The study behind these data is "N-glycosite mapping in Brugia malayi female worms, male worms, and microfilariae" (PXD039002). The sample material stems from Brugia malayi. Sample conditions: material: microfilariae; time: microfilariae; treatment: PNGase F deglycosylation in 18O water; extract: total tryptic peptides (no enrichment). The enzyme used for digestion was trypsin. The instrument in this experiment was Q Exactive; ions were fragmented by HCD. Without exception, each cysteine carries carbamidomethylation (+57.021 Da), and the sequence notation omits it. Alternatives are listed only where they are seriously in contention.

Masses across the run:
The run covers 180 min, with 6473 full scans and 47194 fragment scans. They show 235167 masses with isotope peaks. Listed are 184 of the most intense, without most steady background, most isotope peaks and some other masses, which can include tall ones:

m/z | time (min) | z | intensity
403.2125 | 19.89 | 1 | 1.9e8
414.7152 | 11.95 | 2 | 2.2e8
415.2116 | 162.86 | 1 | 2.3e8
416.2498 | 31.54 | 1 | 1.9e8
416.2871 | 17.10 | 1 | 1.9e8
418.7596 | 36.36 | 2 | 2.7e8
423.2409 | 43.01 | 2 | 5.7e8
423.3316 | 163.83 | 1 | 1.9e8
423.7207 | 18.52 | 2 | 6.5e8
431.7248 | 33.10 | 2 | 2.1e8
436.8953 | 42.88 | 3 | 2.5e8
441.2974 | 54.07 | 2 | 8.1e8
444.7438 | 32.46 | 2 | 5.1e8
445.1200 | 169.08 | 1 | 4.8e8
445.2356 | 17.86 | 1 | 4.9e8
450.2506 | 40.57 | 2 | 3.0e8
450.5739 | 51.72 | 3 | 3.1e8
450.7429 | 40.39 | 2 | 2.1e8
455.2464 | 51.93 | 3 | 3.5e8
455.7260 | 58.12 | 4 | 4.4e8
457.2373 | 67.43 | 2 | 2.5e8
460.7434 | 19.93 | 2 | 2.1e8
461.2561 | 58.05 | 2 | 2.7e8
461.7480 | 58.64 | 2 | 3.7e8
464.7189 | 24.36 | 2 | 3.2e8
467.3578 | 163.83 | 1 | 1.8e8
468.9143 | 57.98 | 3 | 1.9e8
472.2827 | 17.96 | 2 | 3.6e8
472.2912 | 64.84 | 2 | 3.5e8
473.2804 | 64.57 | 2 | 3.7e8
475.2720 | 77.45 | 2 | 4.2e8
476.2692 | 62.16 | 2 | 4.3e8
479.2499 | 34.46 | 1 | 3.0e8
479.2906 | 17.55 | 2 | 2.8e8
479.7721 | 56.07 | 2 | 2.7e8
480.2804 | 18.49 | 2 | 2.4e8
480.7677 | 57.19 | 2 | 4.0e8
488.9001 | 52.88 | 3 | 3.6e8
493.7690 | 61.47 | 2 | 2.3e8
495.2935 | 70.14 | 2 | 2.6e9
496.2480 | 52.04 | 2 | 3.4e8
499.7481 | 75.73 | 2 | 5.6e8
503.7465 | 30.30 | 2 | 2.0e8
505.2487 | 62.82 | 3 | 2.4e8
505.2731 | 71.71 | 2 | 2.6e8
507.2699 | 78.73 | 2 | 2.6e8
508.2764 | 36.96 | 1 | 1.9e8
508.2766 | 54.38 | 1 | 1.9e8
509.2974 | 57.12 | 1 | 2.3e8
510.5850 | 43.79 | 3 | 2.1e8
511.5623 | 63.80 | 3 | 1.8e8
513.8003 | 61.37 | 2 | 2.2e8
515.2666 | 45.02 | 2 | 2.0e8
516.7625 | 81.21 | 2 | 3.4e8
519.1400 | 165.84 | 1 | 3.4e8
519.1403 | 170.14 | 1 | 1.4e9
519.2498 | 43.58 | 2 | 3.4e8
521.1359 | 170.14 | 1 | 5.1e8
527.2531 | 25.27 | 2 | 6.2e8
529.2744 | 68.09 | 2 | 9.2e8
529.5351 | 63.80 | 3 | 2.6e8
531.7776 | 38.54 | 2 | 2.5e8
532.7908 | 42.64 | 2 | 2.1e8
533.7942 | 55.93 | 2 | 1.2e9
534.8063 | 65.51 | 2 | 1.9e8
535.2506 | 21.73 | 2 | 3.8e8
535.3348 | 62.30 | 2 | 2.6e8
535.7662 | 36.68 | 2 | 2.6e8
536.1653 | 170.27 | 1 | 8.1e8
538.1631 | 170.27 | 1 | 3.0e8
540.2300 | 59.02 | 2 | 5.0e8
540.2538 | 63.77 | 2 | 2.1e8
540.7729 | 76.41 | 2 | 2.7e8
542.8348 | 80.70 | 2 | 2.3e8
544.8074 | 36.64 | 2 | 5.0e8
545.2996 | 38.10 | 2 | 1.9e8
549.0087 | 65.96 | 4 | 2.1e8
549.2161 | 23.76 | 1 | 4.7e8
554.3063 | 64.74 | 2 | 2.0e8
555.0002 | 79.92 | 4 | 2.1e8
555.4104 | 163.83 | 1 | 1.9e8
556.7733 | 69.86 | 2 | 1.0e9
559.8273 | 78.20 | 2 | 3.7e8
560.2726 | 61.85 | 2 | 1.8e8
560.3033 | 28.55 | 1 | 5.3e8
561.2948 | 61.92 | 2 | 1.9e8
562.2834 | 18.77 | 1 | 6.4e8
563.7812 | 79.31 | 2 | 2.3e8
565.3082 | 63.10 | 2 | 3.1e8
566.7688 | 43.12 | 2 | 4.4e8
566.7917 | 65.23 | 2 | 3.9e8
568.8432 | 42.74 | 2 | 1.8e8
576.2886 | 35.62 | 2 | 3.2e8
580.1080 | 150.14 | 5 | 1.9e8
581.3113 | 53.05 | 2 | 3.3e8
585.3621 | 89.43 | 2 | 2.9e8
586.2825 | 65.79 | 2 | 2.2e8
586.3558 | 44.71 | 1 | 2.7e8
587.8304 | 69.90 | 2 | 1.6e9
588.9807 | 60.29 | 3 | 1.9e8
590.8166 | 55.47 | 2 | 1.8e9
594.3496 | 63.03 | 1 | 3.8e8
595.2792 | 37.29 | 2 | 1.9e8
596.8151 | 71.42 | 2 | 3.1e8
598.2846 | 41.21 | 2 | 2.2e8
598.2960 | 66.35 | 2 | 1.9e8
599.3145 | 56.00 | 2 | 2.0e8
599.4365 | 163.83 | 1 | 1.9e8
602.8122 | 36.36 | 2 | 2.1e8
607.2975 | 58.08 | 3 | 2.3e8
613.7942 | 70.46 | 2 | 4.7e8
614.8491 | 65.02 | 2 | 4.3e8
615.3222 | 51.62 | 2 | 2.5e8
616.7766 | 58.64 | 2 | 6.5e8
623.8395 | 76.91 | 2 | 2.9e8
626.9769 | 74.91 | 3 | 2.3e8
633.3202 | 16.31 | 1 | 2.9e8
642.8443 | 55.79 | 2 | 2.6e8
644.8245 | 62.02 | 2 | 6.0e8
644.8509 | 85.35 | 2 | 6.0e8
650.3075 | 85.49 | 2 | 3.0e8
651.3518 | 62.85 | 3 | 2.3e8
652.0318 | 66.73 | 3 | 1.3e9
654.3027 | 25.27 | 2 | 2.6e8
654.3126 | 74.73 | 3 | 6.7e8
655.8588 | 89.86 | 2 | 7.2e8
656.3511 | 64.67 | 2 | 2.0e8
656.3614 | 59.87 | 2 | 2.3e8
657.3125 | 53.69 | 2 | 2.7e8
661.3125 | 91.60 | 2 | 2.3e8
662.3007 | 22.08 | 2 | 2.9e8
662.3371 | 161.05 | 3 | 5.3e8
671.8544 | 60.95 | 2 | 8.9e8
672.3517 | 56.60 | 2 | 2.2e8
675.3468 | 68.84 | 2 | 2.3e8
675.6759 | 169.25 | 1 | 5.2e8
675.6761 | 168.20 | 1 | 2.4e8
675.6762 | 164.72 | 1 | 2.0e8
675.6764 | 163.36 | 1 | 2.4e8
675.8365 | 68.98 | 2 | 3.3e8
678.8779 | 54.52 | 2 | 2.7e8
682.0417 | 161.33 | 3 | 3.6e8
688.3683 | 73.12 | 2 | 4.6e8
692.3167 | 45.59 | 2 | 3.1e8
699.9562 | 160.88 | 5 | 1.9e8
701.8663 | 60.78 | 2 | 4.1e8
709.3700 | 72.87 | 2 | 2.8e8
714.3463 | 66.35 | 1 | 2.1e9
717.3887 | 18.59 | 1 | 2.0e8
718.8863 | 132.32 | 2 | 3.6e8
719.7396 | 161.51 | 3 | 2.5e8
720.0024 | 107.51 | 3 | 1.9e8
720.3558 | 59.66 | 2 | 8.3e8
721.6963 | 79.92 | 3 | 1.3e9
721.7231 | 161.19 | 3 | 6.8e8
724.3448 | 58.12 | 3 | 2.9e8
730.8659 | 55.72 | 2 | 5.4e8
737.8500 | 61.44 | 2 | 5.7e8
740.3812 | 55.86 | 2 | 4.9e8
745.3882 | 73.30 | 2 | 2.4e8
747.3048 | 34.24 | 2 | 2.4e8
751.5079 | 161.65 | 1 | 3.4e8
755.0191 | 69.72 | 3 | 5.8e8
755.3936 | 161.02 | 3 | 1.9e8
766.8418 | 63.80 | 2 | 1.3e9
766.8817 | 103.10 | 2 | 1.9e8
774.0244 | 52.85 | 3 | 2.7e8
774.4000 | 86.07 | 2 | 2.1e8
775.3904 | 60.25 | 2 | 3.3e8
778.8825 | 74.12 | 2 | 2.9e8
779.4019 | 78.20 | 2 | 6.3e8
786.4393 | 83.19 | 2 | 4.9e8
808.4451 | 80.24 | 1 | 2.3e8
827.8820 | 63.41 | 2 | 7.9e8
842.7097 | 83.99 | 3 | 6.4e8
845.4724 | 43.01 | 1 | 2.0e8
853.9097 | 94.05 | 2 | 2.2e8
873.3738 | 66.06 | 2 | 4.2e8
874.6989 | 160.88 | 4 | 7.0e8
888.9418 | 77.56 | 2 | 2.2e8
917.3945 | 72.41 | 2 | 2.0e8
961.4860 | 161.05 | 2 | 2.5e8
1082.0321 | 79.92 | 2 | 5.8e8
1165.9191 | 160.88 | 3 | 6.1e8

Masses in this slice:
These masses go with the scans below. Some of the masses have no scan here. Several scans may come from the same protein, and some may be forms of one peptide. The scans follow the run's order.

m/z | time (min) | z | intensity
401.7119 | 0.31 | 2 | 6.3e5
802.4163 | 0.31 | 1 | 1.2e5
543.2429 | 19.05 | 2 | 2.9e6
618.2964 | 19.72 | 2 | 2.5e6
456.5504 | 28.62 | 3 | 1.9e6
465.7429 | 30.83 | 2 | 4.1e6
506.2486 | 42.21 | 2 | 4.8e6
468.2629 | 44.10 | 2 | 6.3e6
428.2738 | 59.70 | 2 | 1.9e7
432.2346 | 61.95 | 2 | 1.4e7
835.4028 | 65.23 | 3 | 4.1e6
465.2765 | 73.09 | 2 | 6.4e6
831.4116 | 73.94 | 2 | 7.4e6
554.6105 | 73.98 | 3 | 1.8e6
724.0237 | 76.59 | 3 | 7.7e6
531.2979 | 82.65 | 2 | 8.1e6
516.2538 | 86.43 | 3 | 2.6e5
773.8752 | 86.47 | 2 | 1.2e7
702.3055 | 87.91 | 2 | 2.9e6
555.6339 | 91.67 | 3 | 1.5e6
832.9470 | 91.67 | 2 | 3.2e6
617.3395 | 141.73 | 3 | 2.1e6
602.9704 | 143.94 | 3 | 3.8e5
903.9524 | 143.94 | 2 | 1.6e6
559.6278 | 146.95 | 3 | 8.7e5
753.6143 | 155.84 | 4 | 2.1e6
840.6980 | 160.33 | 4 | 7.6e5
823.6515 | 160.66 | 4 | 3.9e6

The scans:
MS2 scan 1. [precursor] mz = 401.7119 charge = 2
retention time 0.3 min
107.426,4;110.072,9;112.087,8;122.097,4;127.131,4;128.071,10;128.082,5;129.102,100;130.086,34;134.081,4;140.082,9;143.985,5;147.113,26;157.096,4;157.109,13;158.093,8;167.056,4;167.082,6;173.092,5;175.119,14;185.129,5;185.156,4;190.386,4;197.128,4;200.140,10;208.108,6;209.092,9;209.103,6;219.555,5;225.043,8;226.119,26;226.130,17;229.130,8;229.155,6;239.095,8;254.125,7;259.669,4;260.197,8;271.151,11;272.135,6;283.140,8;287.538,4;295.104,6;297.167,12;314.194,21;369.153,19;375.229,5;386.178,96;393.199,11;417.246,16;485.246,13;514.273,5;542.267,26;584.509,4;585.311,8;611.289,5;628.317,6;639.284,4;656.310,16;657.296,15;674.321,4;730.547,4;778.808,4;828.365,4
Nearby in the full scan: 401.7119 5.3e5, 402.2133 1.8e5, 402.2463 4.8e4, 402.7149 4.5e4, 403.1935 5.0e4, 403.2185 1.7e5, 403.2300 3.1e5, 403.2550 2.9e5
Marked peaks: 147.113 [y1] | 417.246 [y4] | 271.151 [b2] | 386.178 [b3] | 485.246 [b4] | 542.267 [b5] | 656.310 [b6] | 129.102 [y1-H2O] | 130.086 [y1-NH3] | 254.125 [b2-NH3] | 369.153 [b3-NH3] | 639.284 [b6-NH3] | 514.273 [a5] | 628.317 [a6] | 393.199 [p-NH3++] | 112.087 [immonium R-NH3]
Peptide call: RNDVGNK [confident]

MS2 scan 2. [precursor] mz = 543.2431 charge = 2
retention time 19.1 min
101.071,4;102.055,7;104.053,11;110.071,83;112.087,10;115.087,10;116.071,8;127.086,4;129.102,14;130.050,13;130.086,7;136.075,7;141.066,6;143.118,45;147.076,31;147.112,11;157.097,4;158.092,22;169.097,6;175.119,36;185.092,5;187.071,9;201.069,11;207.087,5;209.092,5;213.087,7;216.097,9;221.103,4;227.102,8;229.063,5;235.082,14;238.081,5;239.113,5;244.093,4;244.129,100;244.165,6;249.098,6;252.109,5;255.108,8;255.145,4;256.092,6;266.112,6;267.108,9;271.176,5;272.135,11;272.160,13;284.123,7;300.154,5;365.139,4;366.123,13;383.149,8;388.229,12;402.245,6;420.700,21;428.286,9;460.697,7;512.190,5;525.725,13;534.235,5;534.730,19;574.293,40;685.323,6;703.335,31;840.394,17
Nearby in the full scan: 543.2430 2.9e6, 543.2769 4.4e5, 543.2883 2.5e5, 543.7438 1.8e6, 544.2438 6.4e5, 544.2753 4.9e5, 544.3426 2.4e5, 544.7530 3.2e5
Marked peaks: 175.119 [y1] | 388.229 [y3] | 574.293 [y5] | 703.335 [y6] | 840.394 [y7] | 420.700 [y7++] | 383.149 [b3] | 512.190 [b4] | 158.092 [y1-NH3] | 272.135 [y2-NH3] | 685.323 [y6-H2O] | 229.063 [b2-NH3] | 365.139 [b3-H2O] | 366.123 [b3-NH3] | 534.235 [p-H2O++] | 534.730 [p-NH3++] | 187.071 [internal EG] | 239.113 [internal HE-CO] | 249.098 [internal HE-H2O] | 252.109 [internal NH] | 267.108 [internal HE] | 102.055 [immonium E] | 104.053 [immonium M] | 110.071 [immonium H] | 112.087 [immonium R-NH3]
Peptide call: MNHEGEVNR [fairly confident]

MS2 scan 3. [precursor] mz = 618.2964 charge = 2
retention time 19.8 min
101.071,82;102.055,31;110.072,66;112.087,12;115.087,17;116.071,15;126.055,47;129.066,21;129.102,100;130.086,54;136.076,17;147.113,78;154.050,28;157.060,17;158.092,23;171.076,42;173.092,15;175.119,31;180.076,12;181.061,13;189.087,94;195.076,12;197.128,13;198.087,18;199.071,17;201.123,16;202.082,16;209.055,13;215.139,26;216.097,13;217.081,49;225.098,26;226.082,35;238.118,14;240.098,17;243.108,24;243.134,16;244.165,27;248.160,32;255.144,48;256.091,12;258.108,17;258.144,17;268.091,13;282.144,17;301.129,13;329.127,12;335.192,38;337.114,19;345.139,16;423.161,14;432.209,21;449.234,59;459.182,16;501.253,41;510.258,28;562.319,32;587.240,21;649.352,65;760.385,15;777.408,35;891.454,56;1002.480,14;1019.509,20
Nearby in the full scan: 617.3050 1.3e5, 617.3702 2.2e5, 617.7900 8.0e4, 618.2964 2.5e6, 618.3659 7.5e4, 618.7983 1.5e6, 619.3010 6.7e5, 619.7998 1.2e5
Marked peaks: 147.113 [y1] | 248.160 [y2] | 335.192 [y3] | 449.234 [y4] | 562.319 [y5] | 649.352 [y6] | 777.408 [y7] | 891.454 [y8] | 1019.509 [y9] | 510.258 [y9++] | 217.081 [b2] | 345.139 [b3] | 459.182 [b4] | 587.240 [b5] | 129.102 [y1-H2O] | 130.086 [y1-NH3] | 432.209 [y4-NH3] | 760.385 [y7-NH3] | 1002.480 [y9-NH3] | 501.253 [y9-H2O++] | 199.071 [b2-H2O] | 189.087 [a2] | 198.087 [internal QS-H2O] | 201.123 [internal SL] | 202.082 [internal NS] | 216.097 [internal QS] | 240.098 [internal EQ-H2O] | 243.108 [internal QN] | 258.108 [internal EQ] | 101.071 [immonium Q] | 102.055 [immonium E]
Peptide call: SEQNQSLNSTK [confident]

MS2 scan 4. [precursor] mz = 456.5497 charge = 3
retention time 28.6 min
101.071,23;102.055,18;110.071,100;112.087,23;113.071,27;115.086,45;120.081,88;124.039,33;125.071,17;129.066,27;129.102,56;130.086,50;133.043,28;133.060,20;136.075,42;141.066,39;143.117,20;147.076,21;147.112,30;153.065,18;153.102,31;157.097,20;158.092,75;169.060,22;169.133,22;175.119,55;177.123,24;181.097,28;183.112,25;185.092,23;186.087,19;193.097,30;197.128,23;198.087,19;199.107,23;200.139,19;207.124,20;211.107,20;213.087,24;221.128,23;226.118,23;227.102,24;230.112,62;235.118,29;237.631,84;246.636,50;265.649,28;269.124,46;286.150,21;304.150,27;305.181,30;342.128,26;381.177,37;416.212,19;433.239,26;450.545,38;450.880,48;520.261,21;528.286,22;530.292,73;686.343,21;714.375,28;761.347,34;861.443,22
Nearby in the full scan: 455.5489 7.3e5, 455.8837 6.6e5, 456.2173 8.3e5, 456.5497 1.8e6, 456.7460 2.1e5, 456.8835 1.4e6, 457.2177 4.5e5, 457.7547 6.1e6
Marked peaks: 147.112 [y1] | 761.347 [y6] | 381.177 [y6++] | 286.150 [b2] | 520.261 [b4] | 304.150 [b5++] | 129.102 [y1-H2O] | 130.086 [y1-NH3] | 269.124 [b2-NH3] | 102.055 [a1] | 450.545 [p-H2O+++] | 342.128 [internal PED] | 110.071 [immonium H] | 112.087 [immonium R-NH3] | 133.043 [immonium C(cam)] | 450.880 [p-H2O+++ iso1]
Peptide call: ERPHSPEDCIK [fairly confident]

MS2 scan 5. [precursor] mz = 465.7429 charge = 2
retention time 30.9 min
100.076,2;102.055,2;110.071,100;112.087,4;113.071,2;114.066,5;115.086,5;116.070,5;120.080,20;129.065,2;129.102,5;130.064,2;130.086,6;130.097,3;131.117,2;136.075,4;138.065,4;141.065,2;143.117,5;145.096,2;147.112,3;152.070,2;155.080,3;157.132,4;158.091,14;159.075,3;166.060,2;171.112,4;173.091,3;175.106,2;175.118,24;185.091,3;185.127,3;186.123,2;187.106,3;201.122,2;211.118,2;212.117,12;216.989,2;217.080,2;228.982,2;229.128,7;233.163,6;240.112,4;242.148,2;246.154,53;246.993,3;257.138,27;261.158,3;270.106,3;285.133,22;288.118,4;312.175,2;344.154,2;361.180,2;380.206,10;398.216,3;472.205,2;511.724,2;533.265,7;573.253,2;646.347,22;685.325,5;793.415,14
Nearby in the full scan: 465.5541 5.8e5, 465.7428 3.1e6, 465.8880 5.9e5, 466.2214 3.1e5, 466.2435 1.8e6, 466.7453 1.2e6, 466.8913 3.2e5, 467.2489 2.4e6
Marked peaks: 175.118 [y1] | 246.154 [y2] | 361.180 [y3] | 533.265 [y5] | 646.347 [y6] | 793.415 [y7] | 285.133 [b2] | 398.216 [b3] | 685.325 [b6] | 158.091 [y1-NH3] | 229.128 [y2-NH3] | 344.154 [y3-NH3] | 380.206 [b3-H2O] | 257.138 [a2] | 145.096 [internal AT-CO] | 155.080 [internal AT-H2O] | 157.132 [internal IA-CO] | 173.091 [internal AT] | 185.127 [internal IA] | 217.080 [internal TD] | 233.163 [internal FI-CO] | 261.158 [internal FI] | 270.106 [internal ATD-H2O] | 288.118 [internal ATD] | 110.071 [immonium H] | 112.087 [immonium R-NH3] | 120.080 [immonium F]
Peptide call: HFIATDAR [confident]

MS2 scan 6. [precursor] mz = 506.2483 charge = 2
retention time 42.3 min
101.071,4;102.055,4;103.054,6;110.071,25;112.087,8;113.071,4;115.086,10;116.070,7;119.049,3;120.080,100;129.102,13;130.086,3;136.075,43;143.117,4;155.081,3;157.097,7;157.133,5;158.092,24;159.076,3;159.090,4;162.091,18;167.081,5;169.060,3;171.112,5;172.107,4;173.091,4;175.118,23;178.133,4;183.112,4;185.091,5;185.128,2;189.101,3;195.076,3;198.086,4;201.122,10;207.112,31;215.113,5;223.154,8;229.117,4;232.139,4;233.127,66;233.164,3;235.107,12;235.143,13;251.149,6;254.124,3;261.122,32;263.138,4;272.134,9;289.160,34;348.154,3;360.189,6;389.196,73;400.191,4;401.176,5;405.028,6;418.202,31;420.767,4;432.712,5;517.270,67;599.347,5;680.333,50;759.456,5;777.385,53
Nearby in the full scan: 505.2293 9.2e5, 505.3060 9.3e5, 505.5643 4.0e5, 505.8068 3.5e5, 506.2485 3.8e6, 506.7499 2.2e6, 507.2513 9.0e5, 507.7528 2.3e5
Marked peaks: 175.118 [y1] | 232.139 [y2] | 289.160 [y3] | 418.202 [y4] | 517.270 [y5] | 680.333 [y6] | 777.385 [y7] | 389.196 [y7++] | 432.712 [y8++] | 235.107 [b2] | 158.092 [y1-NH3] | 215.113 [y2-NH3] | 272.134 [y3-NH3] | 400.191 [y4-H2O] | 401.176 [y4-NH3] | 207.112 [a2] | 157.097 [internal SP-CO] | 167.081 [internal SP-H2O] | 185.091 [internal SP] | 201.122 [internal VE-CO] | 229.117 [internal VE] | 233.127 [internal PY-CO] | 235.143 [internal YV-CO] | 261.122 [internal PY] | 263.138 [internal YV] | 348.154 [internal SPY] | 360.189 [internal PYV] | 102.055 [immonium E] | 112.087 [immonium R-NH3] | 120.080 [immonium F] | 136.075 [immonium Y]
Peptide call: FSPYVEGGR [confident]

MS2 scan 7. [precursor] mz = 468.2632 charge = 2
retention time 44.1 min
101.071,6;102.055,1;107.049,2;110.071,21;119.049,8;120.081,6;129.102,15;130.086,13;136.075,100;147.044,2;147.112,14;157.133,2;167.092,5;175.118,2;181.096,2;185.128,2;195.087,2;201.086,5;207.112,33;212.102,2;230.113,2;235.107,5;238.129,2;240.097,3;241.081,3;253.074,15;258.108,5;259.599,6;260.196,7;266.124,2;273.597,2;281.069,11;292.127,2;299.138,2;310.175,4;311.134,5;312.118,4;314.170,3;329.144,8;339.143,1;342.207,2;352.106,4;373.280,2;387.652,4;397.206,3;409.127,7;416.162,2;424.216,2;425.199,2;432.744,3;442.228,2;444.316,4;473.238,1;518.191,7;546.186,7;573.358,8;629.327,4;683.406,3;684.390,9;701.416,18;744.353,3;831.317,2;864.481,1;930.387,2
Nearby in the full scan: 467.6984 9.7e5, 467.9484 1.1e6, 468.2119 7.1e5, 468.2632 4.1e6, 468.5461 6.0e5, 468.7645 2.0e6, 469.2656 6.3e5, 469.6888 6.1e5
Marked peaks: 147.112 [y1] | 260.196 [y2] | 373.280 [y3] | 444.316 [y4] | 573.358 [y5] | 701.416 [y6] | 864.481 [y7] | 432.744 [y7++] | 235.107 [b2] | 129.102 [y1-H2O] | 130.086 [y1-NH3] | 683.406 [y6-H2O] | 684.390 [y6-NH3] | 342.207 [y6-H2O++] | 207.112 [a2] | 157.133 [internal AL-CO] | 185.128 [internal AL] | 201.086 [internal EA] | 230.113 [internal QE-CO] | 240.097 [internal QE-H2O] | 258.108 [internal QE] | 292.127 [internal YQ] | 311.134 [internal QEA-H2O] | 314.170 [internal EAL] | 329.144 [internal QEA] | 442.228 [internal QEAL] | 101.071 [immonium Q] | 102.055 [immonium E] | 136.075 [immonium Y]
Peptide call: AYQEALLK [confident]

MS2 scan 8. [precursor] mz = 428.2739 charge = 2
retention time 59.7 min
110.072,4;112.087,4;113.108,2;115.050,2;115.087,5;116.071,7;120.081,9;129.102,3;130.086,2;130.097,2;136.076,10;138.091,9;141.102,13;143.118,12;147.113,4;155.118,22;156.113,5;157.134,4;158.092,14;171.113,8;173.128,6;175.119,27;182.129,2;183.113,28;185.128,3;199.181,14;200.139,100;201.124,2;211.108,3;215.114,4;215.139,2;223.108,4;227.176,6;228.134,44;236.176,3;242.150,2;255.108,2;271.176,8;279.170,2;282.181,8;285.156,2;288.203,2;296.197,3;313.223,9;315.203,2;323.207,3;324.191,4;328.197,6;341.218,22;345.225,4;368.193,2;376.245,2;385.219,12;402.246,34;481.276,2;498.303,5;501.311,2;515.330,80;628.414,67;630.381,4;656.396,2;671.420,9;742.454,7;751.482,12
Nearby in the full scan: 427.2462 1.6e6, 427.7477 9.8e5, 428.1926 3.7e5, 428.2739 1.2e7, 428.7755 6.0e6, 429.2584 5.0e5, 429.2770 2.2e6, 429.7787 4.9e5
Marked peaks: 175.119 [y1] | 288.203 [y2] | 345.225 [y3] | 402.246 [y4] | 515.330 [y5] | 628.414 [y6] | 228.134 [b2] | 341.218 [b3] | 158.092 [y1-NH3] | 271.176 [y2-NH3] | 328.197 [y3-NH3] | 385.219 [y4-NH3] | 498.303 [y5-NH3] | 211.108 [b2-NH3] | 323.207 [b3-H2O] | 324.191 [b3-NH3] | 200.139 [a2] | 313.223 [a3] | 115.050 [internal GG] | 143.118 [internal LG-CO] | 171.113 [internal LG] | 199.181 [internal LI-CO] | 227.176 [internal LI] | 112.087 [immonium R-NH3]
Peptide call: NLILGGIR [fairly confident]

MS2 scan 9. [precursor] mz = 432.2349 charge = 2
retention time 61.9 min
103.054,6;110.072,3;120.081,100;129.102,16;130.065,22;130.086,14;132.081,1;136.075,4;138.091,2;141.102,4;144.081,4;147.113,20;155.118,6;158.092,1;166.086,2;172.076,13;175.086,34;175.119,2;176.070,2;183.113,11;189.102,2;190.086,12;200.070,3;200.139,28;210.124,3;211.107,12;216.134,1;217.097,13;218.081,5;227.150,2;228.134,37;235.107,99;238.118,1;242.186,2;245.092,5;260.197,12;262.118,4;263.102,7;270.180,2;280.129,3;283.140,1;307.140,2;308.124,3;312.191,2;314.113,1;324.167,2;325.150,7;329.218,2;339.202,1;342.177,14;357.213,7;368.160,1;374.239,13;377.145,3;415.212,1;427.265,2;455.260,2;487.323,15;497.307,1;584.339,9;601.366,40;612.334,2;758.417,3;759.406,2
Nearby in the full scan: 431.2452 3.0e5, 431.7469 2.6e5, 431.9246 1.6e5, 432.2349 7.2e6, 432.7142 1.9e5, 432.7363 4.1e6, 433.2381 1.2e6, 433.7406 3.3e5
Marked peaks: 147.113 [y1] | 260.197 [y2] | 374.239 [y3] | 487.323 [y4] | 601.366 [y5] | 263.102 [b2] | 377.145 [b3] | 129.102 [y1-H2O] | 130.086 [y1-NH3] | 242.186 [y2-H2O] | 357.213 [y3-NH3] | 584.339 [y5-NH3] | 245.092 [b2-H2O] | 235.107 [a2] | 200.139 [internal NL-CO] | 228.134 [internal NL] | 262.118 [internal FN] | 342.177 [internal NLN] | 455.260 [internal NLNI] | 120.081 [immonium F]
Peptide call: DFNLNIK [confident]

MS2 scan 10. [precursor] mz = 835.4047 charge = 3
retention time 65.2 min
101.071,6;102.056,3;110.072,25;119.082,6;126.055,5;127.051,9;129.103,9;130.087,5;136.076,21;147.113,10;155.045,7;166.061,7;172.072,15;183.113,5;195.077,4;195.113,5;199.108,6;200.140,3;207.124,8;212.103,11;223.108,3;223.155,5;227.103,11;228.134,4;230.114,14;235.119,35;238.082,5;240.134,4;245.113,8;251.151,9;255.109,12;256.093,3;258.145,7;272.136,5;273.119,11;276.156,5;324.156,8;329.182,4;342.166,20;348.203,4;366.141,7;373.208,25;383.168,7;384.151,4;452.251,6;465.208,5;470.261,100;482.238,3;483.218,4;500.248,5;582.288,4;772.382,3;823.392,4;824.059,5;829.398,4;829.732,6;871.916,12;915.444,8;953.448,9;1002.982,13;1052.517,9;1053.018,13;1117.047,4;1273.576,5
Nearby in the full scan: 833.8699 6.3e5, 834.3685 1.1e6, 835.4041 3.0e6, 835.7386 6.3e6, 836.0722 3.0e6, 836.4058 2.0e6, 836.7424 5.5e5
Marked peaks: 147.113 [y1] | 276.156 [y2] | 373.208 [y3] | 470.261 [y4] | 915.444 [y9] | 823.392 [y15++] | 871.916 [y16++] | 953.448 [y17++] | 1002.982 [y18++] | 1052.517 [y19++] | 172.072 [b2] | 273.119 [b3] | 500.248 [b5] | 129.103 [y1-H2O] | 130.087 [y1-NH3] | 258.145 [y2-H2O] | 452.251 [y4-H2O] | 155.045 [b2-NH3] | 255.109 [b3-H2O] | 256.093 [b3-NH3] | 383.168 [b4-H2O] | 384.151 [b4-NH3] | 482.238 [b5-H2O] | 483.218 [b5-NH3] | 582.288 [b6-NH3] | 829.398 [p-H2O+++] | 829.732 [p-NH3+++] | 195.113 [internal PP] | 199.108 [internal PE-CO] | 200.140 [internal QV-CO] | 207.124 [internal PH-CO] | 212.103 [internal TQ-H2O] | 223.155 [internal HL-CO] | 227.103 [internal PE] | 228.134 [internal QV] | 230.114 [internal TQ] | 235.119 [internal PH] | 251.151 [internal HL] | 324.156 [internal PPE] | 329.182 [internal TQV] | 348.203 [internal PHL] | 101.071 [immonium Q] | 102.056 [immonium E] | 110.072 [immonium H] | 136.076 [immonium Y] | 1053.018 [y19++ iso1]
Peptide call: GNTQVVYPHLTESYGSSVDPPEK [confident]

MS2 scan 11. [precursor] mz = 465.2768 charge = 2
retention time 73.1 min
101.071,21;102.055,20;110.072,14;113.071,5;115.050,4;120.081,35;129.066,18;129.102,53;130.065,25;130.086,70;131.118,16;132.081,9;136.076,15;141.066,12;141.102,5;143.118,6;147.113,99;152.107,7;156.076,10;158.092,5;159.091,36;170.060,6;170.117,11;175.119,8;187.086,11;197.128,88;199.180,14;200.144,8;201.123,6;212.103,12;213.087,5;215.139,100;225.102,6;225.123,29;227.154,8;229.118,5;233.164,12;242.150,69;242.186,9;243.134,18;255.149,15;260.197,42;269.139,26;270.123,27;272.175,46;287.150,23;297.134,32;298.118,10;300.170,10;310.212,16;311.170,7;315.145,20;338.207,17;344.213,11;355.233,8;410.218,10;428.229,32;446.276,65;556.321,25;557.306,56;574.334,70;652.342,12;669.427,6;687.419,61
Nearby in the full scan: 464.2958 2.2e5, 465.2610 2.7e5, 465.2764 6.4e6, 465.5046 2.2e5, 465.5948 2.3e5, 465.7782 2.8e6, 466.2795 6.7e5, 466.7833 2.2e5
Marked peaks: 147.113 [y1] | 260.197 [y2] | 446.276 [y3] | 574.334 [y4] | 687.419 [y5] | 344.213 [y5++] | 243.134 [b2] | 129.102 [y1-H2O] | 130.086 [y1-NH3] | 242.186 [y2-H2O] | 556.321 [y4-H2O] | 557.306 [y4-NH3] | 225.123 [b2-H2O] | 338.207 [b3-H2O] | 652.342 [b5-H2O] | 102.055 [a1] | 215.139 [a2] | 242.150 [internal IQ] | 272.175 [internal WI-CO] | 287.150 [internal QW-CO] | 300.170 [internal WI] | 315.145 [internal QW] | 355.233 [internal LIQ] | 428.229 [internal IQW] | 101.071 [immonium Q] | 159.091 [immonium W]
Peptide call: ELIQWIK [fairly confident]

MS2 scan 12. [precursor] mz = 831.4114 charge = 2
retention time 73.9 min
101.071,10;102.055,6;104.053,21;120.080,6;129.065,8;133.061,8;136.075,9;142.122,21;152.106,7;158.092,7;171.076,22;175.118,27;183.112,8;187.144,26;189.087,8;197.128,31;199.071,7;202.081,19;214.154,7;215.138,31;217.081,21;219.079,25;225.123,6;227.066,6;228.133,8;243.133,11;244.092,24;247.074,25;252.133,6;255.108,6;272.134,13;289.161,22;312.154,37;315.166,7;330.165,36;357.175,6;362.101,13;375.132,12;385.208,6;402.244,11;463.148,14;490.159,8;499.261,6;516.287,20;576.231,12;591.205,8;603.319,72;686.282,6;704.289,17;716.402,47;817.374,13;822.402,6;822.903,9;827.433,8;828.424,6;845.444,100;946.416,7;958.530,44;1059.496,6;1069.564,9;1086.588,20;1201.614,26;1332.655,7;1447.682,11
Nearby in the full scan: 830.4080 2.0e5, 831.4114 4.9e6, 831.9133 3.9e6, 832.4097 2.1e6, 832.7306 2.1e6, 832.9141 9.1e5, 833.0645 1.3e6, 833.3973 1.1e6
Marked peaks: 175.118 [y1] | 289.161 [y2] | 402.244 [y3] | 516.287 [y4] | 603.319 [y5] | 716.402 [y6] | 845.444 [y7] | 958.530 [y8] | 1086.588 [y9] | 1201.614 [y10] | 1332.655 [y11] | 1447.682 [y12] | 215.138 [b2] | 330.165 [b3] | 576.231 [b5] | 704.289 [b6] | 817.374 [b7] | 946.416 [b8] | 1059.496 [b9] | 158.092 [y1-NH3] | 272.134 [y2-NH3] | 499.261 [y4-NH3] | 827.433 [y7-H2O] | 828.424 [y7-NH3] | 1069.564 [y9-NH3] | 197.128 [b2-H2O] | 312.154 [b3-H2O] | 686.282 [b6-H2O] | 187.144 [a2] | 822.402 [p-H2O++] | 822.903 [p-NH3++] | 189.087 [internal TD-CO] | 199.071 [internal TD-H2O] | 202.081 [internal SN] | 217.081 [internal TD] | 219.079 [internal DM-CO] | 225.123 [internal IE-H2O] | 228.133 [internal NL] | 243.133 [internal IE] | 244.092 [internal DQ] | 247.074 [internal DM] | 315.166 [internal ISN] | 357.175 [internal DQI] | 362.101 [internal DMD] | 375.132 [internal MDQ] | 463.148 [internal TDMD] | 490.159 [internal DMDQ] | 101.071 [immonium Q] | 102.055 [immonium E] | 104.053 [immonium M]
Peptide call: ITDMDQIEISNLNR [confident]

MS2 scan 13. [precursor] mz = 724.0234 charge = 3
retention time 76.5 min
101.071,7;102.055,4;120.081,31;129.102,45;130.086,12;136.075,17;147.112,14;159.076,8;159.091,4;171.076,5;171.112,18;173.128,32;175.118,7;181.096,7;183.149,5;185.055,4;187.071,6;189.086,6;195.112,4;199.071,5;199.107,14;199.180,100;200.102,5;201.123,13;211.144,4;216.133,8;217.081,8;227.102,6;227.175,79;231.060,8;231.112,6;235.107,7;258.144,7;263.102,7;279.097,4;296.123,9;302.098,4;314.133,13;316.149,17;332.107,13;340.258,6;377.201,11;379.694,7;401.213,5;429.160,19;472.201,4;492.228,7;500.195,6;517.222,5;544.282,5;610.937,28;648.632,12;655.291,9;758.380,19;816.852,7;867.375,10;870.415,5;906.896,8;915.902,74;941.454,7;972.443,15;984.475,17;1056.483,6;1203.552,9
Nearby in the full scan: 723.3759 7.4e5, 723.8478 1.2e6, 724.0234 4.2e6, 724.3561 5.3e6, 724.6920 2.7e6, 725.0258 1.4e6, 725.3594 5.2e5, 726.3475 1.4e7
Marked peaks: 147.112 [y1] | 377.201 [y3] | 492.228 [y4] | 655.291 [y5] | 870.415 [y7] | 941.454 [y8] | 1056.483 [y9] | 1203.552 [y10] | 816.852 [y14++] | 867.375 [y15++] | 915.902 [y16++] | 610.937 [y16+++] | 972.443 [y17++] | 648.632 [y17+++] | 227.175 [b2] | 340.258 [b3] | 758.380 [b14++] | 129.102 [y1-H2O] | 130.086 [y1-NH3] | 258.144 [y2-H2O] | 906.896 [y16-H2O++] | 199.180 [a2] | 159.076 [internal AS] | 171.112 [internal PT-CO] | 181.096 [internal PT-H2O] | 183.149 [internal LP-CO] | 187.071 [internal DA] | 189.086 [internal TD-CO] | 199.071 [internal TD-H2O] | 199.107 [internal PT] | 200.102 [internal AQ] | 211.144 [internal LP] | 216.133 [internal SK] | 217.081 [internal TD] | 231.060 [internal DD] | 235.107 [internal FD-CO] | 263.102 [internal FD] | 279.097 [internal YD] | 296.123 [internal PTD-H2O] | 302.098 [internal DDA] | 314.133 [internal PTD] | 332.107 [internal TDD] | 429.160 [internal PTDD] | 500.195 [internal PTDDA] | 101.071 [immonium Q] | 102.055 [immonium E] | 120.081 [immonium F] | 136.075 [immonium Y]
Peptide call: LLLPTDDAQFDASKYDTEK [confident]

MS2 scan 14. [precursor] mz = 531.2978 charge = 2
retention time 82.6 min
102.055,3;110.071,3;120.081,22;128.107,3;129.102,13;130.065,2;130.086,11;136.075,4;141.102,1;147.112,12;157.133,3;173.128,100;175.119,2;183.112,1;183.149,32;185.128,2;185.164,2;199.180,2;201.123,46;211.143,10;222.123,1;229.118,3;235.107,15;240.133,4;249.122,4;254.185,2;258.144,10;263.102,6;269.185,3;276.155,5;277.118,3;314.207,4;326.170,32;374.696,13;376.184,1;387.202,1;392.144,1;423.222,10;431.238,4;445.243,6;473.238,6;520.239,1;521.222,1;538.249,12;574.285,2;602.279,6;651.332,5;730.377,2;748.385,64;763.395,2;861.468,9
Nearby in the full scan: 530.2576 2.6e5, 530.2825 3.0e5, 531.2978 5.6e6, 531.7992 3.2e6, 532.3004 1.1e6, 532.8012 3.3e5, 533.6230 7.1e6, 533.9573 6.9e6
Marked peaks: 147.112 [y1] | 276.155 [y2] | 423.222 [y3] | 538.249 [y4] | 651.332 [y5] | 326.170 [y5++] | 748.385 [y6] | 374.696 [y6++] | 861.468 [y7] | 431.238 [y7++] | 201.123 [b2] | 314.207 [b3] | 129.102 [y1-H2O] | 130.086 [y1-NH3] | 258.144 [y2-H2O] | 520.239 [y4-H2O] | 521.222 [y4-NH3] | 730.377 [y6-H2O] | 183.112 [b2-H2O] | 173.128 [a2] | 183.149 [internal IP-CO] | 211.143 [internal IP] | 229.118 [internal ID] | 235.107 [internal DF-CO] | 249.122 [internal FE-CO] | 263.102 [internal DF] | 277.118 [internal FE] | 376.184 [internal IDF] | 392.144 [internal DFE] | 473.238 [internal PIDF] | 602.279 [internal PIDFE] | 102.055 [immonium E] | 120.081 [immonium F]
Peptide call: SLIPIDFEK [confident]

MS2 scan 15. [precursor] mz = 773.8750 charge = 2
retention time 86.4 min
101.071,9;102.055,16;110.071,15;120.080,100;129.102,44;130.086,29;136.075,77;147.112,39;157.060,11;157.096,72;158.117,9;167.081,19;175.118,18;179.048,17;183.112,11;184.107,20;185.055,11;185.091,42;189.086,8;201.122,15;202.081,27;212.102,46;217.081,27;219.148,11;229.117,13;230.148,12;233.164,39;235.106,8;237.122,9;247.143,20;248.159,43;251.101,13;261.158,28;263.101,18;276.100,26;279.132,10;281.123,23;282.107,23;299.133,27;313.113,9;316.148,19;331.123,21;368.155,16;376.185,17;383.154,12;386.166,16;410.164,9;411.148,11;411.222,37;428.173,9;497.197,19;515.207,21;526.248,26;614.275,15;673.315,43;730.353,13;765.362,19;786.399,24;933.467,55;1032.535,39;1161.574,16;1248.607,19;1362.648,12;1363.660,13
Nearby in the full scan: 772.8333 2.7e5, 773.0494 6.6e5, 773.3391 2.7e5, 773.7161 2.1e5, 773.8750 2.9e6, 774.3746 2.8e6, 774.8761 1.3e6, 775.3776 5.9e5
Marked peaks: 147.112 [y1] | 248.159 [y2] | 411.222 [y3] | 526.248 [y4] | 673.315 [y5] | 786.399 [y6] | 933.467 [y7] | 1032.535 [y8] | 1161.574 [y9] | 1248.607 [y10] | 1362.648 [y11] | 730.353 [y12++] | 185.091 [b2] | 299.133 [b3] | 386.166 [b4] | 515.207 [b5] | 614.275 [b6] | 129.102 [y1-H2O] | 130.086 [y1-NH3] | 230.148 [y2-H2O] | 167.081 [b2-H2O] | 281.123 [b3-H2O] | 282.107 [b3-NH3] | 368.155 [b4-H2O] | 497.197 [b5-H2O] | 157.096 [a2] | 765.362 [p-NH3++] | 184.107 [internal PN-CO] | 189.086 [internal SE-CO] | 201.122 [internal EV-CO] | 202.081 [internal NS] | 212.102 [internal PN] | 217.081 [internal SE] | 219.148 [internal VF-CO] | 229.117 [internal EV] | 233.164 [internal FI-CO] | 235.106 [internal FD-CO] | 247.143 [internal VF] | 261.158 [internal FI] | 263.101 [internal FD] | 313.113 [internal NSE-H2O] | 316.148 [internal SEV] | 331.123 [internal NSE] | 376.185 [internal EVF] | 428.173 [internal PNSE] | 102.055 [immonium E] | 120.080 [immonium F] | 136.075 [immonium Y] | 1363.660 [y11 iso1]
Peptide call: SPNSEVFIFDYTK [confident]

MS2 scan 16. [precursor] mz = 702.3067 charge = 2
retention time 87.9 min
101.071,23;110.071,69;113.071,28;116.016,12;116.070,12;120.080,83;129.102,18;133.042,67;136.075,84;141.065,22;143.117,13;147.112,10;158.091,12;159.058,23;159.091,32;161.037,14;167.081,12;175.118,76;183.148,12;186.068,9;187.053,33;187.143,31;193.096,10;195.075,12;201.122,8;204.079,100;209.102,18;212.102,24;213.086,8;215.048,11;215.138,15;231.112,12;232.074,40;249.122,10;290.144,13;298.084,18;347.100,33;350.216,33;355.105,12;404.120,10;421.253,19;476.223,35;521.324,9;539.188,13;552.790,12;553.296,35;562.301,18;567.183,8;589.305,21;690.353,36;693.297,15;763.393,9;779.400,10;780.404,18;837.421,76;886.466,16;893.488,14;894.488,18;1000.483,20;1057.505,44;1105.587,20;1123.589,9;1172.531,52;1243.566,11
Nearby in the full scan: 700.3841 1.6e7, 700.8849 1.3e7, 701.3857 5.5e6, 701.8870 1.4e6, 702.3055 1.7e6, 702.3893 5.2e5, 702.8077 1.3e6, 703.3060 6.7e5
Marked peaks: 175.118 [y1] | 290.144 [y2] | 476.223 [y3] | 589.305 [y4] | 690.353 [y5] | 837.421 [y6] | 1000.483 [y7] | 1057.505 [y8] | 1172.531 [y9] | 1243.566 [y10] | 232.074 [b2] | 347.100 [b3] | 404.120 [b4] | 567.183 [b5] | 158.091 [y1-NH3] | 133.042 [a1] | 204.079 [a2] | 539.188 [a5] | 693.297 [p-H2O++] | 187.143 [internal TL-CO] | 215.138 [internal TL] | 231.112 [internal FT-H2O] | 249.122 [internal FT] | 120.080 [immonium F] | 136.075 [immonium Y] | 159.091 [immonium W]
Peptide call: CADGYFTLWDR [confident]

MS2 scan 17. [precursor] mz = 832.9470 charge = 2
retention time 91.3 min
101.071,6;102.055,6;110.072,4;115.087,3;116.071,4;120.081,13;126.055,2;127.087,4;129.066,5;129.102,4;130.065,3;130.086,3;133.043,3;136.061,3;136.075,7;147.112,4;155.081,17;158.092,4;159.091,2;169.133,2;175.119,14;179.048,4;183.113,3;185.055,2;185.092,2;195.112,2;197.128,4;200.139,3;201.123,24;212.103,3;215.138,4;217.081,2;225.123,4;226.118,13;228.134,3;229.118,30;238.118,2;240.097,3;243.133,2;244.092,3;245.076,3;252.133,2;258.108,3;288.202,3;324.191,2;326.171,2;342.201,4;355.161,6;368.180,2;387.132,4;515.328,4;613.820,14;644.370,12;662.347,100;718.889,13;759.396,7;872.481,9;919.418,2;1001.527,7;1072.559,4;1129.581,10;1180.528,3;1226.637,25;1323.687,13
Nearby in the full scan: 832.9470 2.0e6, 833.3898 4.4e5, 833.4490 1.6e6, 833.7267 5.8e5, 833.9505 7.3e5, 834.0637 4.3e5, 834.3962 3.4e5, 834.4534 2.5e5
Marked peaks: 175.119 [y1] | 288.202 [y2] | 515.328 [y4] | 644.370 [y5] | 759.396 [y6] | 872.481 [y7] | 1001.527 [y8] | 1072.559 [y9] | 1129.581 [y10] | 1226.637 [y11] | 613.820 [y11++] | 1323.687 [y12] | 662.347 [y12++] | 718.889 [y13++] | 229.118 [b2] | 342.201 [b3] | 158.092 [y1-NH3] | 324.191 [b3-H2O] | 201.123 [a2] | 101.071 [internal GA-CO] | 127.087 [internal PG-CO] | 129.066 [internal GA] | 155.081 [internal PG] | 195.112 [internal PP] | 200.139 [internal NL-CO] | 215.138 [internal EL-CO] | 217.081 [internal DE-CO] | 225.123 [internal EL-H2O] | 226.118 [internal PGA] | 228.134 [internal NL] | 240.097 [internal GAE-H2O] | 243.133 [internal EL] | 244.092 [internal EN] | 245.076 [internal DE] | 252.133 [internal PPG] | 258.108 [internal GAE] | 355.161 [internal PGAE] | 102.055 [immonium E]
Peptide call: VELPPGAELDENLLR [confident]

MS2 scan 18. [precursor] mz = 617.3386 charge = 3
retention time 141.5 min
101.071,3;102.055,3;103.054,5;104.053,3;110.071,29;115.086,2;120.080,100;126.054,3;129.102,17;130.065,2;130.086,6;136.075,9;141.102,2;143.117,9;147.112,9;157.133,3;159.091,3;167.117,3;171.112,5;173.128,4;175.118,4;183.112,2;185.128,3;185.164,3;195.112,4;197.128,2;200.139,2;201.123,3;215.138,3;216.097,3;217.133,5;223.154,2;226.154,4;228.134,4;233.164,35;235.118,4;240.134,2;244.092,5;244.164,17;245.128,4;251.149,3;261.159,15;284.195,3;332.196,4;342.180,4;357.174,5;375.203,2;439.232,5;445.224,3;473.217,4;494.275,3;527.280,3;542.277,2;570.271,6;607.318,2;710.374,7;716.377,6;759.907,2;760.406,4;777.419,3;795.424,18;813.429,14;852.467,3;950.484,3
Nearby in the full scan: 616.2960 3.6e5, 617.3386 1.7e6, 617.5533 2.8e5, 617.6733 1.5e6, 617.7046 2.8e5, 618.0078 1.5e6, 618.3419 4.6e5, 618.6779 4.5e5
Marked peaks: 147.112 [y1] | 244.164 [y2] | 375.203 [y3] | 716.377 [y6] | 813.429 [y7] | 950.484 [y8] | 710.374 [y12++] | 759.907 [y13++] | 795.424 [y14++] | 261.159 [b2] | 332.196 [b3] | 129.102 [y1-H2O] | 130.086 [y1-NH3] | 226.154 [y2-H2O] | 233.164 [a2] | 143.117 [internal AV-CO] | 157.133 [internal LA-CO] | 167.117 [internal PP-CO] | 171.112 [internal AV] | 185.128 [internal LA] | 195.112 [internal PP] | 200.139 [internal LN-CO] | 216.097 [internal NE-CO] | 217.133 [internal PF-CO] | 223.154 [internal IH-CO] | 228.134 [internal LN] | 235.118 [internal HP] | 244.092 [internal NE] | 245.128 [internal PF] | 251.149 [internal IH] | 284.195 [internal LAV] | 342.180 [internal PPF] | 357.174 [internal LNE] | 439.232 [internal PPPF] | 473.217 [internal PPFM] | 570.271 [internal PPPFM] | 102.055 [immonium E] | 104.053 [immonium M] | 110.071 [immonium H] | 120.080 [immonium F] | 760.406 [y13++ iso1]
Peptide call: FLAVLNEIHPPPFMPK [confident]

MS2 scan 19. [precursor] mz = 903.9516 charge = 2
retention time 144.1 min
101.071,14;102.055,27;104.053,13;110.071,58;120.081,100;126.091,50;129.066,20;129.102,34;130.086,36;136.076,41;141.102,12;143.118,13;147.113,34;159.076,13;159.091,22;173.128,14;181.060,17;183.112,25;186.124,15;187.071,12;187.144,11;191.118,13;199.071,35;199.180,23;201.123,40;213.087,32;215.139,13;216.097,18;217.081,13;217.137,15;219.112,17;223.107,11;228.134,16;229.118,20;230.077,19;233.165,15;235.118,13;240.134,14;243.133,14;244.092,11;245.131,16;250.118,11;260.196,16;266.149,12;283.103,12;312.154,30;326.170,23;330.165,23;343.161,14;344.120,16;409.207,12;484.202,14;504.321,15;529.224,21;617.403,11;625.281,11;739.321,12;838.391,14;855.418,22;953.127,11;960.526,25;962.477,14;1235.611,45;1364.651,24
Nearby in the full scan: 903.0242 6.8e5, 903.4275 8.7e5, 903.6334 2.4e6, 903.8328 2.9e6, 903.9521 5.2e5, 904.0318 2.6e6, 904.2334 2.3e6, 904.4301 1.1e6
Marked peaks: 147.113 [y1] | 1235.611 [y10] | 1364.651 [y11] | 217.081 [b2] | 330.165 [b3] | 129.102 [y1-H2O] | 130.086 [y1-NH3] | 201.123 [y2-NH3] | 199.071 [b2-H2O] | 312.154 [b3-H2O] | 102.055 [a1] | 326.170 [internal PDI] | 104.053 [immonium M] | 120.081 [immonium F] | 159.091 [immonium W]
Peptide call: ESLIEPDILMWDFAK [fairly confident]

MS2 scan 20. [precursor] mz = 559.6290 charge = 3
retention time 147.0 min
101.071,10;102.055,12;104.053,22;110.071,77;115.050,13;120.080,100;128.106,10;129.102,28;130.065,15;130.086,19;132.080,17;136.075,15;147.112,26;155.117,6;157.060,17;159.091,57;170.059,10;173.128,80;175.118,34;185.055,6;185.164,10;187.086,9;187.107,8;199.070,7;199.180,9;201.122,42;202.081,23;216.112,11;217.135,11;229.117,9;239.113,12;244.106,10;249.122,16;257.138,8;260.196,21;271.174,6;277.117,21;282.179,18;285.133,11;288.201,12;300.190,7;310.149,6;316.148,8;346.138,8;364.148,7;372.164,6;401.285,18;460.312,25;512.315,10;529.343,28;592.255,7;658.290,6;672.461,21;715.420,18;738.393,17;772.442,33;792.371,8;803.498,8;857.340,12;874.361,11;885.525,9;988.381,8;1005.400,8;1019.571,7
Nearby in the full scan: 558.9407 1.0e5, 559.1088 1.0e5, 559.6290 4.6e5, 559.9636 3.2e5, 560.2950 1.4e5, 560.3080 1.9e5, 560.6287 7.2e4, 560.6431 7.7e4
Marked peaks: 147.112 [y1] | 260.196 [y2] | 460.312 [y4] | 672.461 [y6] | 803.498 [y7] | 1019.571 [y9] | 738.393 [y13++] | 202.081 [b2] | 658.290 [b6] | 874.361 [b8] | 1005.400 [b9] | 129.102 [y1-H2O] | 130.086 [y1-NH3] | 185.055 [b2-NH3] | 857.340 [b8-NH3] | 988.381 [b9-NH3] | 282.179 [internal LVS-H2O] | 300.190 [internal LVS] | 310.149 [internal ATH] | 346.138 [internal FSE-H2O] | 364.148 [internal FSE] | 372.164 [internal HFS] | 102.055 [immonium E] | 104.053 [immonium M] | 110.071 [immonium H] | 120.080 [immonium F]
Peptide call: SNATHFSEMLVSLLK [confident]

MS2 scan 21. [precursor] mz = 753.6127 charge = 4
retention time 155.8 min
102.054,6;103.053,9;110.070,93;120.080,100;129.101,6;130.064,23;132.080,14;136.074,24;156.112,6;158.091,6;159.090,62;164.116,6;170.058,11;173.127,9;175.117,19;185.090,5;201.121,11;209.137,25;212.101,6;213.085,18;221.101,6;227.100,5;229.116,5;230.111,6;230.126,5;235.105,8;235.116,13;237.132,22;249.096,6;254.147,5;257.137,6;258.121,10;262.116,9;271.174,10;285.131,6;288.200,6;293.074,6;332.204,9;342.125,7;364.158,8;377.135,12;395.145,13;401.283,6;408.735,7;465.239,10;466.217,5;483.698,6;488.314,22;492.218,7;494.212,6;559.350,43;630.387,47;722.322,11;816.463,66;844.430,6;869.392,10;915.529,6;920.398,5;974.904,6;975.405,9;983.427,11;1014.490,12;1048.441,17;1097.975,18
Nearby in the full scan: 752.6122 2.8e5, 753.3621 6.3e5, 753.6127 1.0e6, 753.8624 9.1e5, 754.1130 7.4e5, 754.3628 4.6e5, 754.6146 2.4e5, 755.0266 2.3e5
Marked peaks: 175.117 [y1] | 288.200 [y2] | 401.283 [y3] | 488.314 [y4] | 559.350 [y5] | 630.387 [y6] | 816.463 [y7] | 408.735 [y7++] | 915.529 [y8] | 1014.490 [y17++] | 395.145 [b3] | 494.212 [b4] | 722.322 [b6] | 869.392 [b7] | 983.427 [b8] | 492.218 [b8++] | 974.904 [b16++] | 1048.441 [b17++] | 1097.975 [b18++] | 158.091 [y1-NH3] | 271.174 [y2-NH3] | 377.135 [b3-H2O] | 466.217 [a4] | 173.127 [internal SI-CO] | 185.090 [internal PD-CO] | 201.121 [internal SI] | 209.137 [internal HV-CO] | 212.101 [internal NP] | 213.085 [internal PD] | 227.100 [internal EP] | 229.116 [internal LD] | 230.111 [internal AAS] | 230.126 [internal WA-CO] | 235.116 [internal PH] | 237.132 [internal HV] | 257.137 [internal HF-CO] | 258.121 [internal WA] | 262.116 [internal FN] | 285.131 [internal HF] | 342.125 [internal PDE] | 364.158 [internal PEH] | 465.239 [internal HVLD] | 102.054 [immonium E] | 110.070 [immonium H] | 120.080 [immonium F] | 159.090 [immonium W] | 975.405 [b16++ iso1]
Peptide call: CPHVLDFNPDEPEHFNFVWAASILR selected as M+1 [confident]

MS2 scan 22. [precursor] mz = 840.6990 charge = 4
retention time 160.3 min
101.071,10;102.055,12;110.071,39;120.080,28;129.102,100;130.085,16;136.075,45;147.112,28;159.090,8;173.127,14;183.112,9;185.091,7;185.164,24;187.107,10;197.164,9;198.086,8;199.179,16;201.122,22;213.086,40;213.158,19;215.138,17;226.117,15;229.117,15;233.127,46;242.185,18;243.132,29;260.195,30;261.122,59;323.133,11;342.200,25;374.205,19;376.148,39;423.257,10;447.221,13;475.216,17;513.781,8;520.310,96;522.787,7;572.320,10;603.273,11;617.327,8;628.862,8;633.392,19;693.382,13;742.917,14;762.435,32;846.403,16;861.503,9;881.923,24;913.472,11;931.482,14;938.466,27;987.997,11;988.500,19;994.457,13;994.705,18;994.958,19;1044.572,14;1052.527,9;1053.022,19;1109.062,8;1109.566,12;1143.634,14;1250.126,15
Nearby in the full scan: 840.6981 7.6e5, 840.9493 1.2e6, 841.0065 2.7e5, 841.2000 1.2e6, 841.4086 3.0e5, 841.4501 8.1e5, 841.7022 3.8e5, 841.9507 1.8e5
Marked peaks: 147.112 [y1] | 260.195 [y2] | 423.257 [y3] | 520.310 [y4] | 633.392 [y5] | 762.435 [y6] | 861.503 [y7] | 846.403 [y14++] | 881.923 [y15++] | 938.466 [y16++] | 987.997 [y17++] | 1052.527 [y18++] | 1109.062 [y19++] | 242.185 [b2] | 617.327 [b5] | 931.482 [b8] | 1044.572 [b9] | 522.787 [b9++] | 1143.634 [b10] | 572.320 [b10++] | 628.862 [b11++] | 693.382 [b12++] | 742.917 [b13++] | 1250.126 [b22++] | 129.102 [y1-H2O] | 130.085 [y1-NH3] | 913.472 [b8-H2O] | 513.781 [b9-H2O++] | 173.127 [internal SI-CO] | 183.112 [internal SI-H2O] | 185.091 [internal PD-CO] | 185.164 [internal IV-CO] | 201.122 [internal SI] | 213.086 [internal PD] | 213.158 [internal IV] | 215.138 [internal LE-CO] | 229.117 [internal EV] | 233.127 [internal PY-CO] | 243.132 [internal LE] | 261.122 [internal PY] | 342.200 [internal VLE] | 374.205 [internal IPY] | 376.148 [internal PDY] | 475.216 [internal PDYV] | 603.273 [internal PDYVQ] | 101.071 [immonium Q] | 102.055 [immonium E] | 136.075 [immonium Y] | 988.500 [y17++ iso1] | 1053.022 [y18++ iso1] | 1109.566 [y19++ iso1]
Peptide call: KIPDYVQSIVLEVIANNKDDEDVEIPYIK [confident]

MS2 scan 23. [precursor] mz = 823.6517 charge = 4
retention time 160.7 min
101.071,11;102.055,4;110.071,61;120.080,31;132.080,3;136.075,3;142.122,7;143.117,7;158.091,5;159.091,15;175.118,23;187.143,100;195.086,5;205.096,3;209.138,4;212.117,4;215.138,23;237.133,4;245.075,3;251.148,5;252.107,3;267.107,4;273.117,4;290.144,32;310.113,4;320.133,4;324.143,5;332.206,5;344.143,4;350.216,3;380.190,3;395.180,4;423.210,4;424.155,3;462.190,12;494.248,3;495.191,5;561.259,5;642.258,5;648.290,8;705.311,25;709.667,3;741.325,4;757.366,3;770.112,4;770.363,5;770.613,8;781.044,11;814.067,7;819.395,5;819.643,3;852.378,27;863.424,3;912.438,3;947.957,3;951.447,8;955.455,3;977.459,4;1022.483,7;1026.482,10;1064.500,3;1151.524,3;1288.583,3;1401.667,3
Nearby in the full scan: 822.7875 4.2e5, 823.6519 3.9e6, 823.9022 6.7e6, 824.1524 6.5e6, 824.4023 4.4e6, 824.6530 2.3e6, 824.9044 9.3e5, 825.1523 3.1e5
Marked peaks: 175.118 [y1] | 290.144 [y2] | 462.190 [y4] | 561.259 [y5] | 648.290 [y6] | 705.311 [y7] | 852.378 [y8] | 951.447 [y9] | 1022.483 [y10] | 1151.524 [y11] | 1288.583 [y12] | 1401.667 [y13] | 819.395 [y15++] | 912.438 [y16++] | 947.957 [y17++] | 977.459 [y27+++] | 1026.482 [y28+++] | 770.112 [y28++++] | 215.138 [b2] | 955.455 [b9] | 757.366 [b20+++] | 781.044 [b21+++] | 814.067 [b22+++] | 158.091 [y1-NH3] | 273.117 [y2-NH3] | 187.143 [a2] | 195.086 [internal GH] | 205.096 [internal FG] | 209.138 [internal HV-CO] | 237.133 [internal HV] | 245.075 [internal ED] | 251.148 [internal LH] | 252.107 [internal HN] | 267.107 [internal HE] | 310.113 [internal N(deam)GH] | 324.143 [internal WH] | 344.143 [internal VED] | 350.216 [internal HVL] | 380.190 [internal LHE] | 395.180 [internal AWH] | 423.210 [internal WHV] | 424.155 [internal N(deam)GHN] | 494.248 [internal VAWH] | 102.055 [immonium E] | 110.071 [immonium H] | 120.080 [immonium F] | 159.091 [immonium W] | 770.363 [y28++++ iso1] | 770.613 [y28++++ iso2]
Peptide call: TIFN(deam)GHNAVVEDVAWHVLHEAVFGSVGDDR [leaning]; else TIFNGHN(deam)AVVEDVAWHVLHEAVFGSVGDDR [doubtful]
Same sequence; the site is what is uncertain.

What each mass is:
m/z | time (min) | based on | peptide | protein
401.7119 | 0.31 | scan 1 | RNDVGNK | Bma-uba-1
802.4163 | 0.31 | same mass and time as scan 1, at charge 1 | RNDVGNK | Bma-uba-1
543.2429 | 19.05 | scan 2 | MNHEGEVNR | bma-lin-53
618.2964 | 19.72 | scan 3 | SEQNQSLNSTK | Bma-eif-3.J
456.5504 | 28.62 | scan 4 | ERPHSPEDCIK | Bma-uba-1
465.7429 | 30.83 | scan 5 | HFIATDAR | Bma-uba-1
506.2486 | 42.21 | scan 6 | FSPYVEGGR | Bma-uba-1
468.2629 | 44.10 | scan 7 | AYQEALLK | Bma-uba-1
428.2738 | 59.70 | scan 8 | NLILGGIR | Bma-uba-1
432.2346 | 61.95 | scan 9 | DFNLNIK | Bma-uba-1
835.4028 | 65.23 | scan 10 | GNTQVVYPHLTESYGSSVDPPEK | Bma-uba-1
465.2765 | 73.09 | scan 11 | ELIQWIK | Bma-uba-1
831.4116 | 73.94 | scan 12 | ITDMDQIEISNLNR | Bma-uba-1
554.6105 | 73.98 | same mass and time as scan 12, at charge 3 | ITDMDQIEISNLNR | Bma-uba-1
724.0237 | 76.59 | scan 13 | LLLPTDDAQFDASKYDTEK | bma-lin-53
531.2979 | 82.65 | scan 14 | SLIPIDFEK | Bma-uba-1
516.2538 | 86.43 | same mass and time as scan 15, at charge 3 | SPNSEVFIFDYTK | bma-lin-53
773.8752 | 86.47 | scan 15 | SPNSEVFIFDYTK | bma-lin-53
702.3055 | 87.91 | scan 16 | CADGYFTLWDR | Bma-uba-1
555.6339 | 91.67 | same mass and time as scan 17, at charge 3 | VELPPGAELDENLLR | Bma-uba-1
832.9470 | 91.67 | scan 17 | VELPPGAELDENLLR | Bma-uba-1
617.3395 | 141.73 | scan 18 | FLAVLNEIHPPPFMPK | Bma-uba-1
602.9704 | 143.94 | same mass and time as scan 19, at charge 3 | ESLIEPDILMWDFAK | Bma-uba-1
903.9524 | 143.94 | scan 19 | ESLIEPDILMWDFAK | Bma-uba-1
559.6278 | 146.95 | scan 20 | SNATHFSEMLVSLLK | Bma-eif-3.J
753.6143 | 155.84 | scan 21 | CPHVLDFNPDEPEHFNFVWAASILR selected as M+1 | Bma-uba-1
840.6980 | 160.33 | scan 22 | KIPDYVQSIVLEVIANNKDDEDVEIPYIK | Bma-uba-1
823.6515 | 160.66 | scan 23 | TIFN(deam)GHNAVVEDVAWHVLHEAVFGSVGDDR (site uncertain) | bma-lin-53

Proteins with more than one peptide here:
- Scans 1, 4, 5, 6, 7, 8, 9, 10, 11, 12, 14, 16, 17, 18, 19, 21 and 22: 17 peptides of E1 ubiquitin-activating enzyme (Bma-uba-1, A0A1I9G3P0). These scans cover residues 114-121, 209-216, 307-315, 332-346, 384-398, 480-487, 521-534, 540-546, 557-563, 624-646, 718-728, 768-792, 807-822, 867-875, 976-986, 997-1003 and 1049-1077 of its 1081 residues.
- Scans 2, 13, 15 and 23: 4 peptides of Probable histone-binding protein lin-53 (bma-lin-53, A0A0K0IYK4). These scans cover residues 78-96, 115-123, 138-150 and 216-245 of its 418 residues.
- Scans 3 and 20: 2 peptides of BMA-EIF-3.J (Bma-eif-3.J, A0A0H5SIV7). These scans cover residues 32-42 and 122-136 of its 212 residues.